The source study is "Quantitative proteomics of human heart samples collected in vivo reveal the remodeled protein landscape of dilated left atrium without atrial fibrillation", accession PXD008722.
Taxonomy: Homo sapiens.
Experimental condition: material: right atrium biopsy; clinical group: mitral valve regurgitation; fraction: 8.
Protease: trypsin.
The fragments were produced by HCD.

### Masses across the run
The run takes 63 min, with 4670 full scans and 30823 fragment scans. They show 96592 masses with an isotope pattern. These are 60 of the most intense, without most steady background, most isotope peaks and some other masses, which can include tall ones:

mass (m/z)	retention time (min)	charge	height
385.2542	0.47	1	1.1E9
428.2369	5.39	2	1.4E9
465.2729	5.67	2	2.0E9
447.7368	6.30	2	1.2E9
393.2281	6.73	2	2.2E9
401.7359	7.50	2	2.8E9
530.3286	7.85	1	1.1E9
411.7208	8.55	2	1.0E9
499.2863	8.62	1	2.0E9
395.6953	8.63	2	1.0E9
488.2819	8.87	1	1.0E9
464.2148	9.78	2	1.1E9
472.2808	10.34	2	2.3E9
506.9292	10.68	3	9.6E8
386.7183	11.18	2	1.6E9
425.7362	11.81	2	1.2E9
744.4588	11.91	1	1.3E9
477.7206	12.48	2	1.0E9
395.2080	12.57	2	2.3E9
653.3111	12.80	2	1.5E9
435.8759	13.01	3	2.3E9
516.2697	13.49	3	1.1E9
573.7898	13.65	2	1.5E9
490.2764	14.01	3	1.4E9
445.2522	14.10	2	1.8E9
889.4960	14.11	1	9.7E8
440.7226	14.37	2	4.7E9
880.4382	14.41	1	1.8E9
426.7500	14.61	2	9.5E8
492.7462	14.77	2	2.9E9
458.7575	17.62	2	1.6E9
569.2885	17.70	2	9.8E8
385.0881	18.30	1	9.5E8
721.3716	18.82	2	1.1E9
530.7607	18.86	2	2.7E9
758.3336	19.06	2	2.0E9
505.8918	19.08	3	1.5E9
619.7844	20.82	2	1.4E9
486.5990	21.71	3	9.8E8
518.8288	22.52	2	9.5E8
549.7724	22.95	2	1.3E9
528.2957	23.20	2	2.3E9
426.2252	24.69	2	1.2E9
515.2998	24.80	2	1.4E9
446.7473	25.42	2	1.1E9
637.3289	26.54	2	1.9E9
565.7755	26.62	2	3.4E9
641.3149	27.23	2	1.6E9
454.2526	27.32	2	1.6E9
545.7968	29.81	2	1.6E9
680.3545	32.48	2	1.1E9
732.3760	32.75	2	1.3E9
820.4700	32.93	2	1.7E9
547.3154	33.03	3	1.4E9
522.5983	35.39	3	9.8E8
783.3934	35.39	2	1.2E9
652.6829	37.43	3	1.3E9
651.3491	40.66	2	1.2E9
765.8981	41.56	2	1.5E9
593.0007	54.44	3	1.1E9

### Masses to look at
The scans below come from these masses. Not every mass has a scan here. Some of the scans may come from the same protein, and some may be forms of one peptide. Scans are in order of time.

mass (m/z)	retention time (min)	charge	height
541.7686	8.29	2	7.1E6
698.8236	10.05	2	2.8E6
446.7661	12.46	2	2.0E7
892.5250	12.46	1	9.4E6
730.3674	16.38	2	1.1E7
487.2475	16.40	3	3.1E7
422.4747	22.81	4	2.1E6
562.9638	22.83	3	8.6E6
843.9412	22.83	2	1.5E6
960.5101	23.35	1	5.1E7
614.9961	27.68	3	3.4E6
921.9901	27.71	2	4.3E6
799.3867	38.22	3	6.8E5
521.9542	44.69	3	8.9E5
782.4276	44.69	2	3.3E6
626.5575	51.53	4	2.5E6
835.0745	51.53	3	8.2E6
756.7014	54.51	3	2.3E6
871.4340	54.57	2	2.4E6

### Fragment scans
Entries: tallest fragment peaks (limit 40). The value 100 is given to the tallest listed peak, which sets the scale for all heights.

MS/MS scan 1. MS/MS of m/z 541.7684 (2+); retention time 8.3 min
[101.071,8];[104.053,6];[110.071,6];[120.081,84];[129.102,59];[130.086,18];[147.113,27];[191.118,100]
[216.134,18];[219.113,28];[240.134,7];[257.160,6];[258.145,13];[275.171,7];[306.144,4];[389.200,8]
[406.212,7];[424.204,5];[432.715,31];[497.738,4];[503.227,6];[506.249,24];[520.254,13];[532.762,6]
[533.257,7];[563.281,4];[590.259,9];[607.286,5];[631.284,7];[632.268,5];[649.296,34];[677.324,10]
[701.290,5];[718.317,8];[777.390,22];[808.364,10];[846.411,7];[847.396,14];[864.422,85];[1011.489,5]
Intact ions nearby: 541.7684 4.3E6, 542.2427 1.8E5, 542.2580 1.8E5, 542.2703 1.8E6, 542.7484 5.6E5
Peak assignments: 147.113 -> y1, 275.171 -> y2, 406.212 -> y3, 520.254 -> y4, 649.296 -> y5, 777.390 -> y6, 389.200 -> y6(2+), 864.422 -> y7, 432.715 -> y7(2+), 1011.489 -> y8, 506.249 -> y8(2+), 219.113 -> b2, 306.144 -> b3, 563.281 -> b5, 677.324 -> b6, 808.364 -> b7, 129.102 -> y1-H2O, 130.086 -> y1-NH3, 257.160 -> y2-H2O, 258.145 -> y2-NH3, 503.227 -> y4-NH3, 631.284 -> y5-H2O, 632.268 -> y5-NH3, 846.411 -> y7-H2O, 847.396 -> y7-NH3, 424.204 -> y7-NH3(2+), 497.738 -> y8-NH3(2+), 191.118 -> a2, 532.762 -> prec-H2O(2+), 533.257 -> prec-NH3(2+), 216.134 -> int(SK), 101.071 -> imm(Q), 104.053 -> imm(M), 120.081 -> imm(F)
Leading candidate: AFSKENMQK (prob. 0.99)

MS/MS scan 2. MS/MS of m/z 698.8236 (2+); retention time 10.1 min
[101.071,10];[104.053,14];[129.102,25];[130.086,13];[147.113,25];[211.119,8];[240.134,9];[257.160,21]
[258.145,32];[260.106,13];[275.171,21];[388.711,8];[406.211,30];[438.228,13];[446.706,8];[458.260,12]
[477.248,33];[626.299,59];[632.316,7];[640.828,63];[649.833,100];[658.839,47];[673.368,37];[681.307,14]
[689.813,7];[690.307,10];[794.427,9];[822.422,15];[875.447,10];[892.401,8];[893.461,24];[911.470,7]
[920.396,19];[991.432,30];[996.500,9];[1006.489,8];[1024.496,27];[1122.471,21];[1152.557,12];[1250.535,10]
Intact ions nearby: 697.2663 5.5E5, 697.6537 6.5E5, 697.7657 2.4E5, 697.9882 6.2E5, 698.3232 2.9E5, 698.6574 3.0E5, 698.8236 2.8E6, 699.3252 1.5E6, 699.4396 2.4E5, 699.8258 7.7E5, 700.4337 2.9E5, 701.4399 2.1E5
Peak assignments: 147.113 -> y1, 275.171 -> y2, 406.211 -> y3, 477.248 -> y4, 673.368 -> y6, 920.396 -> b9, 991.432 -> b10, 1122.471 -> b11, 1250.535 -> b12, 129.102 -> y1-H2O, 130.086 -> y1-NH3, 257.160 -> y2-H2O, 258.145 -> y2-NH3, 211.119 -> b2-NH3, 626.299 -> b7-H3PO4, 822.422 -> b9-H3PO4, 893.461 -> b10-H3PO4, 1024.496 -> b11-H3PO4, 1152.557 -> b12-H3PO4, 892.401 -> a9, 649.833 -> prec-H3PO4(2+), 689.813 -> prec-H2O(2+), 690.307 -> prec-NH3(2+), 260.106 -> int(MQ), 101.071 -> imm(Q), 104.053 -> imm(M)
Leading candidate: ARGQGSS[Phospho]PVAMQK (prob. 0.70); or ARGQGS[Phospho]SPVAMQK (prob. 0.15)

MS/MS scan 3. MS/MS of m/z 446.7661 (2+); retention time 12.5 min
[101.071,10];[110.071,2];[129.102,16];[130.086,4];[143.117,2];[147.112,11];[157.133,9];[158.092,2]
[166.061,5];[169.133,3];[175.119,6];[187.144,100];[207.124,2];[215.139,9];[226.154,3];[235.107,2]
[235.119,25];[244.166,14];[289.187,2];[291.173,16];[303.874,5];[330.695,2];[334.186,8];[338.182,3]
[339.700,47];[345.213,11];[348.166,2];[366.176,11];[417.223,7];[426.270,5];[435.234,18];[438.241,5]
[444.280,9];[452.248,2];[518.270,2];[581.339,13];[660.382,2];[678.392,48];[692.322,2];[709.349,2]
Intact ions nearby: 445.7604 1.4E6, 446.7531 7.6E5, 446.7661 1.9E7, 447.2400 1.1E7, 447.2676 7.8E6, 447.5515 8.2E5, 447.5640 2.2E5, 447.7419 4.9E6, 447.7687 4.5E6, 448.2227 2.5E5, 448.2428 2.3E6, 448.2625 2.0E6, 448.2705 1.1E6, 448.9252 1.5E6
Peak assignments: 147.112 -> y1, 244.166 -> y2, 345.213 -> y3, 444.280 -> y4, 581.339 -> y5, 291.173 -> y5(2+), 678.392 -> y6, 339.700 -> y6(2+), 215.139 -> b2, 129.102 -> y1-H2O, 130.086 -> y1-NH3, 226.154 -> y2-H2O, 426.270 -> y4-H2O, 660.382 -> y6-H2O, 330.695 -> y6-H2O(2+), 187.144 -> a2, 207.124 -> int(PH-CO), 235.119 -> int(PH), 334.186 -> int(PHV), 338.182 -> int(HVT), 435.234 -> int(PHVT), 110.071 -> imm(H)
Leading candidate: TLPHVTPK (prob. 0.99)

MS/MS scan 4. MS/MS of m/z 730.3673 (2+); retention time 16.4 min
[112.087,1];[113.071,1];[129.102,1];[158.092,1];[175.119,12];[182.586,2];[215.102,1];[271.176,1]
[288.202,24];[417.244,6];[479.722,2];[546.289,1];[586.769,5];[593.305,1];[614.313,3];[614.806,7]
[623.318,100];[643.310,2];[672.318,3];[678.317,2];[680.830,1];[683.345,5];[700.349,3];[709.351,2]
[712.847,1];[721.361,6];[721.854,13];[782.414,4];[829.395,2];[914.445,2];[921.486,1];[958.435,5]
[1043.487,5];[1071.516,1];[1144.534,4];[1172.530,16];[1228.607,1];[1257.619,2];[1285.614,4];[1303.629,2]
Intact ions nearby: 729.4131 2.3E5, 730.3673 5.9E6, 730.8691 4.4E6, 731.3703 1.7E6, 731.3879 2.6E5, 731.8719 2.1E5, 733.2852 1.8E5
Peak assignments: 175.119 -> y1, 288.202 -> y2, 417.244 -> y3, 546.289 -> y4, 683.345 -> y5, 782.414 -> y6, 623.318 -> y10(2+), 680.830 -> y11(2+), 215.102 -> b2, 678.317 -> b6, 914.445 -> b8, 1043.487 -> b9, 1172.530 -> b10, 586.769 -> b10(2+), 1285.614 -> b11, 643.310 -> b11(2+), 158.092 -> y1-NH3, 271.176 -> y2-NH3, 921.486 -> y7-NH3, 1228.607 -> y10-NH3, 614.313 -> y10-H2O(2+), 614.806 -> y10-NH3(2+), 672.318 -> y11-NH3(2+), 1144.534 -> a10, 1257.619 -> a11, 721.361 -> prec-H2O(2+), 721.854 -> prec-NH3(2+), 112.087 -> imm(R-NH3)
Leading candidate: VDSGYRVHEELR (prob. 0.99)

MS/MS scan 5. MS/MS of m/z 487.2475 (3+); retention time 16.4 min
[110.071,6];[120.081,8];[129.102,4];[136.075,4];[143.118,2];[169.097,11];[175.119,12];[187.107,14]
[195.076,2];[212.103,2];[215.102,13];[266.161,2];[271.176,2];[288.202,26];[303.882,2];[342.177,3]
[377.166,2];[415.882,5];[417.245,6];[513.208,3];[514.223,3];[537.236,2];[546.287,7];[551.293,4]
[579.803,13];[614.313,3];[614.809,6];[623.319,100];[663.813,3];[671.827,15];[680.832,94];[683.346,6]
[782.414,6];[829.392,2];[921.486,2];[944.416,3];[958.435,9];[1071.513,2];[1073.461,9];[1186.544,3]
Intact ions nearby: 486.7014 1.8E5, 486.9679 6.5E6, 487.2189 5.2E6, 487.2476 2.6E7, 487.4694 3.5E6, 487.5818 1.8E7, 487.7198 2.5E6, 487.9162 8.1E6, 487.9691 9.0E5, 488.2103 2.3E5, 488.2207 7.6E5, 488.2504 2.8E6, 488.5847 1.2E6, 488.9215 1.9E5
The same neutral mass as scan 4, at another charge and at about the same time. Shared peaks include scan 4's y1, y2, y3, y4, y5, y6, y10(2+) and y11(2+).
Peak assignments: 175.119 -> y1, 288.202 -> y2, 417.245 -> y3, 546.287 -> y4, 683.346 -> y5, 342.177 -> y5(2+), 782.414 -> y6, 551.293 -> y8(2+), 579.803 -> y9(2+), 623.319 -> y10(2+), 415.882 -> y10(3+), 680.832 -> y11(2+), 215.102 -> b2, 271.176 -> y2-NH3, 921.486 -> y7-NH3, 614.313 -> y10-H2O(2+), 614.809 -> y10-NH3(2+), 671.827 -> y11-H2O(2+), 187.107 -> a2, 110.071 -> imm(H), 136.075 -> imm(Y)
Leading candidate: VDSGYRVHEELR (prob. 0.99)

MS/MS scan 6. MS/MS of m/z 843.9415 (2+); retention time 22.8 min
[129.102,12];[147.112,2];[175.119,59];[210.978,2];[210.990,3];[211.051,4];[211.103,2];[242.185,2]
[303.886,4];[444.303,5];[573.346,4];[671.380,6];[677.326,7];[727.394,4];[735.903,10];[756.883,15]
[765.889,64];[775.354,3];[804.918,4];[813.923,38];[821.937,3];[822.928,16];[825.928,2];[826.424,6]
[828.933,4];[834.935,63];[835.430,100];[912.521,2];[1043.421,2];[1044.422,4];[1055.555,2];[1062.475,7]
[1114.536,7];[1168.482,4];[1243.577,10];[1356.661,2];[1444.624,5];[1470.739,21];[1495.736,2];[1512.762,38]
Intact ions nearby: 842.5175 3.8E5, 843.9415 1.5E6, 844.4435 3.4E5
Peak assignments: 175.119 -> y1, 444.303 -> y3, 573.346 -> y4, 912.521 -> y7, 671.380 -> y11(2+), 735.903 -> y12(2+), 775.354 -> b7, 1114.536 -> b10, 1243.577 -> b11, 1356.661 -> b12, 1512.762 -> b13, 756.883 -> b13(2+), 727.394 -> y12-NH3(2+), 1495.736 -> b13-NH3, 834.935 -> prec-H2O(2+), 835.430 -> prec-NH3(2+)
Leading candidate: SEESVSRLPEEIRR (prob. 0.99)

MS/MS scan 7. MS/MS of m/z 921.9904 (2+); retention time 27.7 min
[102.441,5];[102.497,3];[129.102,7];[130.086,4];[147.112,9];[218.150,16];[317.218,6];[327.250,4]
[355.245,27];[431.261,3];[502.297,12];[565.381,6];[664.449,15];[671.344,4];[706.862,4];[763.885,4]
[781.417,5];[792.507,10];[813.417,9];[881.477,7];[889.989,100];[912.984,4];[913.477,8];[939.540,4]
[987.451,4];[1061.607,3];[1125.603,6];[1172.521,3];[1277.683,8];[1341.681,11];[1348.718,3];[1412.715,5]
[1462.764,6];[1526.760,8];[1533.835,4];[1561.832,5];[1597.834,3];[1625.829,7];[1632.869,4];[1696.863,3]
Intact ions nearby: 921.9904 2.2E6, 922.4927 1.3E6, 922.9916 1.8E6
Peak assignments: 147.112 -> y1, 218.150 -> y2, 317.218 -> y3, 431.261 -> y4, 502.297 -> y5, 355.245 -> b3, 565.381 -> b5, 664.449 -> b6, 792.507 -> b7, 939.540 -> b8, 1125.603 -> b10, 1341.681 -> b12, 671.344 -> b12(2+), 1412.715 -> b13, 706.862 -> b13(2+), 1526.760 -> b14, 763.885 -> b14(2+), 1625.829 -> b15, 813.417 -> b15(2+), 1696.863 -> b16, 129.102 -> y1-H2O, 130.086 -> y1-NH3, 1061.607 -> b10-CH4SO, 1277.683 -> b12-CH4SO, 1348.718 -> b13-CH4SO, 1462.764 -> b14-CH4SO, 1561.832 -> b15-CH4SO, 1632.869 -> b16-CH4SO, 327.250 -> a3, 1597.834 -> a15, 889.989 -> prec-CH4SO(2+), 912.984 -> prec-H2O(2+), 913.477 -> prec-NH3(2+)
Leading candidate: RVVPLVQM[Oxidation]GETDANVAK (prob. 0.99)

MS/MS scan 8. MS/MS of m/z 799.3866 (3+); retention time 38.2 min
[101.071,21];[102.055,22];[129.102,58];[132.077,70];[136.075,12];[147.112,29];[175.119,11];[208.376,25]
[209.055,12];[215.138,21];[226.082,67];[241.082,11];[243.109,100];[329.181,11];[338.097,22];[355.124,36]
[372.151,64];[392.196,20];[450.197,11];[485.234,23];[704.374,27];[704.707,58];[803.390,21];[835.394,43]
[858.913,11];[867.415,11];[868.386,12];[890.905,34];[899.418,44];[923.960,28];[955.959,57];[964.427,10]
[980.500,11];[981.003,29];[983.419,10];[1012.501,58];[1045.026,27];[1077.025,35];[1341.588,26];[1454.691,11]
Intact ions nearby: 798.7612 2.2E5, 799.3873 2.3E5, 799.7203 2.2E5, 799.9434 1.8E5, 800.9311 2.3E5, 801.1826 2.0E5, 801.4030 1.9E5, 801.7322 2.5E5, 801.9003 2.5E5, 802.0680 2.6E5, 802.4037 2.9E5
Peak assignments: 147.112 -> y1, 392.196 -> y3, 868.386 -> y7, 983.419 -> y8, 1341.588 -> y11, 1454.691 -> y12, 835.394 -> y14(2+), 899.418 -> y15(2+), 955.959 -> y16(2+), 1012.501 -> y17(2+), 1077.025 -> y18(2+), 243.109 -> b2, 372.151 -> b3, 485.234 -> b4, 129.102 -> y1-H2O, 803.390 -> y14-CH4SO(2+), 867.415 -> y15-CH4SO(2+), 890.905 -> y15-NH3(2+), 923.960 -> y16-CH4SO(2+), 980.500 -> y17-CH4SO(2+), 1045.026 -> y18-CH4SO(2+), 226.082 -> b2-NH3, 355.124 -> b3-NH3, 215.138 -> int(LT), 329.181 -> int(LQS), 101.071 -> imm(Q), 102.055 -> imm(E), 981.003 -> y17-CH4SO(2+)+i
Leading candidate: NQELLQSQLTEKDSM[Oxidation]IENMK picked at isotope +1 (prob. 0.98)

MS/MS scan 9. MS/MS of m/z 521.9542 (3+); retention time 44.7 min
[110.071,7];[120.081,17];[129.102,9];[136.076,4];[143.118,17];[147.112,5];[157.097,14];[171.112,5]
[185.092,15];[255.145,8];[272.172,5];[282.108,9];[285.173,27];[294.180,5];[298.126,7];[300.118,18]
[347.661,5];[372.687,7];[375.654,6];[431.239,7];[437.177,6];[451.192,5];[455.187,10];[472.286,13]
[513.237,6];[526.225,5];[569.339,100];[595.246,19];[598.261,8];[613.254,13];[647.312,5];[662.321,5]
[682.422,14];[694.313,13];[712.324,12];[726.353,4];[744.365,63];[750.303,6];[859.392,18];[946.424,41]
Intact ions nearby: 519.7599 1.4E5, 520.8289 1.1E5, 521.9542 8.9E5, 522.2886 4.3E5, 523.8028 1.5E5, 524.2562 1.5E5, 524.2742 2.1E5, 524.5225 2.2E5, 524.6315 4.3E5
Peak assignments: 272.172 -> y2, 472.286 -> y4, 569.339 -> y5, 285.173 -> y5(2+), 682.422 -> y6, 171.112 -> b2, 255.145 -> y2-NH3, 143.118 -> a2, 455.187 -> int(PGGAGD)
Leading candidate: AVPGGAGDASVLPSLPR (prob. 0.90)

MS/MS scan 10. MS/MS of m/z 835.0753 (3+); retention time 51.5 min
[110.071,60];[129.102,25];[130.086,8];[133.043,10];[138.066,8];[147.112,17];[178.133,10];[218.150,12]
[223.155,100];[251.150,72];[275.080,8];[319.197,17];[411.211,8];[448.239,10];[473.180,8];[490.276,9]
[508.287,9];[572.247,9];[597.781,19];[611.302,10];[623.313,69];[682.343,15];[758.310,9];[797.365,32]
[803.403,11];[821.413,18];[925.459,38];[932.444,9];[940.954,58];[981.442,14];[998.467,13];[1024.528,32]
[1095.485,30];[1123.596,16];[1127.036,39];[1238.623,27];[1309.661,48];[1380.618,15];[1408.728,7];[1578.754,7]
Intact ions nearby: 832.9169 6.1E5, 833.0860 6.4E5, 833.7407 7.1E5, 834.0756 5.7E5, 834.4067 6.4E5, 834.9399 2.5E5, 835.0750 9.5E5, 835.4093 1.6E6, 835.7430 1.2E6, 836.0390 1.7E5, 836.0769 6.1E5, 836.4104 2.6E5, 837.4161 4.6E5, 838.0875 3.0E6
Peak assignments: 147.112 -> y1, 218.150 -> y2, 319.197 -> y3, 448.239 -> y4, 611.302 -> y5, 682.343 -> y6, 797.365 -> y7, 925.459 -> y8, 1024.528 -> y9, 1123.596 -> y10, 1238.623 -> y11, 1309.661 -> y12, 1408.728 -> y13, 940.954 -> y17(2+), 998.467 -> y18(2+), 1127.036 -> y21(2+), 251.150 -> b2, 508.287 -> b5, 623.313 -> b6, 821.413 -> b8, 411.211 -> b8(2+), 981.442 -> b9, 1095.485 -> b10, 597.781 -> b11(2+), 1380.618 -> b13, 1578.754 -> b15, 129.102 -> y1-H2O, 130.086 -> y1-NH3, 932.444 -> y17-NH3(2+), 490.276 -> b5-H2O, 803.403 -> b8-H2O, 223.155 -> a2, 275.080 -> int(C[Carbamidomethyl]N), 473.180 -> int(PTC[Carbamidomethyl]N), 572.247 -> int(PTC[Carbamidomethyl]NV), 110.071 -> imm(H), 133.043 -> imm(C(cam))
Leading candidate: HIGSIDPTC[Carbamidomethyl]NVADVVKDAYETAK (prob. 0.99)

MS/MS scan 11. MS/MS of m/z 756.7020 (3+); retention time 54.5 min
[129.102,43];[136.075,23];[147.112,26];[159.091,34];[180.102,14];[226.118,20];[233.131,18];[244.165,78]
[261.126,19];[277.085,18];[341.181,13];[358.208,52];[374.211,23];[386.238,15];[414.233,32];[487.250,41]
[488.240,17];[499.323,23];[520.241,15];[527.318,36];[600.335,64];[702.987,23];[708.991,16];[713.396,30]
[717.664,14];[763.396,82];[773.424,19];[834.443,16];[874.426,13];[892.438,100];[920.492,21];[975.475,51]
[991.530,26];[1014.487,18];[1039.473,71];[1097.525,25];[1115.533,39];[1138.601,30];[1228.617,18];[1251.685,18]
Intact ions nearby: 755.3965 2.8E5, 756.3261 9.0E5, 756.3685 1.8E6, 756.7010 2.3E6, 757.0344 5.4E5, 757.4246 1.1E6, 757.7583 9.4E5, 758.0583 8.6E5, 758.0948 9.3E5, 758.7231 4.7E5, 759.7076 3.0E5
Peak assignments: 147.112 -> y1, 244.165 -> y2, 358.208 -> y3, 487.250 -> y4, 600.335 -> y5, 763.396 -> y6, 892.438 -> y7, 1039.473 -> y8, 520.241 -> y8(2+), 129.102 -> y1-H2O, 341.181 -> y3-NH3, 874.426 -> y7-H2O, 975.475 -> y8-CH4SO, 488.240 -> y8-CH4SO(2+), 226.118 -> b2-NH3, 233.131 -> int(LM[Oxidation]-CO), 261.126 -> int(LM[Oxidation]), 277.085 -> int(M[Oxidation]E), 136.075 -> imm(Y), 159.091 -> imm(W)
Leading candidate: NKGITWGEETLM[Oxidation]EYLENPK (prob. 0.90)

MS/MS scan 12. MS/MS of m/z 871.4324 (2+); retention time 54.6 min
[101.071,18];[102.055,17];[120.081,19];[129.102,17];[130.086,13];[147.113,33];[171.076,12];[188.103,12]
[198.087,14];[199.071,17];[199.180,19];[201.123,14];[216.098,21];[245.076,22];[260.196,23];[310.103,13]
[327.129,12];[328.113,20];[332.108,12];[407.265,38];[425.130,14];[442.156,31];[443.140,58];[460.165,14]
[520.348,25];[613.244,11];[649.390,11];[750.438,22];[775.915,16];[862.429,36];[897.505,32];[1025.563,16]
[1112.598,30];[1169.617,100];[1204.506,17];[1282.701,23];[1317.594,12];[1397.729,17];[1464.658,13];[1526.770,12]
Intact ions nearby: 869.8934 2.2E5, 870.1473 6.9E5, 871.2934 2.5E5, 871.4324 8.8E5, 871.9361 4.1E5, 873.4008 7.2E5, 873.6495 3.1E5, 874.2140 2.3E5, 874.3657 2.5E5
Peak assignments: 147.113 -> y1, 260.196 -> y2, 407.265 -> y3, 520.348 -> y4, 649.390 -> y5, 750.438 -> y6, 897.505 -> y7, 1025.563 -> y8, 1112.598 -> y9, 1169.617 -> y10, 1282.701 -> y11, 1397.729 -> y12, 1526.770 -> y13, 216.098 -> b2, 460.165 -> b4, 129.102 -> y1-H2O, 130.086 -> y1-NH3, 198.087 -> b2-H2O, 199.071 -> b2-NH3, 327.129 -> b3-H2O, 328.113 -> b3-NH3, 442.156 -> b4-H2O, 443.140 -> b4-NH3, 613.244 -> b6-NH3, 1204.506 -> b11-H2O, 1317.594 -> b12-H2O, 1464.658 -> b13-H2O, 101.071 -> a1, 188.103 -> a2, 862.429 -> prec-H2O(2+), 245.076 -> int(ED), 332.108 -> int(SED), 102.055 -> imm(E), 120.081 -> imm(F)
Leading candidate: QSEDLGSQFTEIFIK (prob. 0.99)

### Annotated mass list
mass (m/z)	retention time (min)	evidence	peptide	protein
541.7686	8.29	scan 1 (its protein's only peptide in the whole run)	AFSKENMQK	CAVIN4 (rests on one peptide)
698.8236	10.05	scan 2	ARGQGSS[Phospho]PVAMQK (site uncertain)	VCL
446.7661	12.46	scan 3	TLPHVTPK	SYNPO2L
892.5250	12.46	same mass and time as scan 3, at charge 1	TLPHVTPK	SYNPO2L
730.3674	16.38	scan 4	VDSGYRVHEELR	GANAB
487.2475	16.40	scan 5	VDSGYRVHEELR	GANAB
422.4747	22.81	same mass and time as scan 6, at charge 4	SEESVSRLPEEIRR	CKAP4
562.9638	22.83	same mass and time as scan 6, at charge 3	SEESVSRLPEEIRR	CKAP4
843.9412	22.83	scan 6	SEESVSRLPEEIRR	CKAP4
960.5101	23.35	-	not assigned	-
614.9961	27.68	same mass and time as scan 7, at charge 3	RVVPLVQM[Oxidation]GETDANVAK	MMAB
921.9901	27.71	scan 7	RVVPLVQM[Oxidation]GETDANVAK	MMAB
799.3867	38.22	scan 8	NQELLQSQLTEKDSM[Oxidation]IENMK picked at isotope +1	USO1
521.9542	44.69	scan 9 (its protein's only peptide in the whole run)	AVPGGAGDASVLPSLPR	RMDN3 (rests on one peptide)
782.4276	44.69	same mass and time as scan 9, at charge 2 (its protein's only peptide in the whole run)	AVPGGAGDASVLPSLPR	RMDN3 (rests on one peptide)
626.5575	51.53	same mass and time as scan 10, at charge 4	HIGSIDPTC[Carbamidomethyl]NVADVVKDAYETAK	PDK3
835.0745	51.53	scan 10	HIGSIDPTC[Carbamidomethyl]NVADVVKDAYETAK	PDK3
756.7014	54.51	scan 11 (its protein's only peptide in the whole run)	NKGITWGEETLM[Oxidation]EYLENPK	CYCS of Bos taurus, a contaminant (rests on one peptide)
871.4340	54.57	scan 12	QSEDLGSQFTEIFIK	USO1

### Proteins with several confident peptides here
- Scans 8 and 12: 2 peptides of General vesicular transport factor p115 (USO1, O60763). These scans cover residues 105-119 and 745-764 of its 962 residues.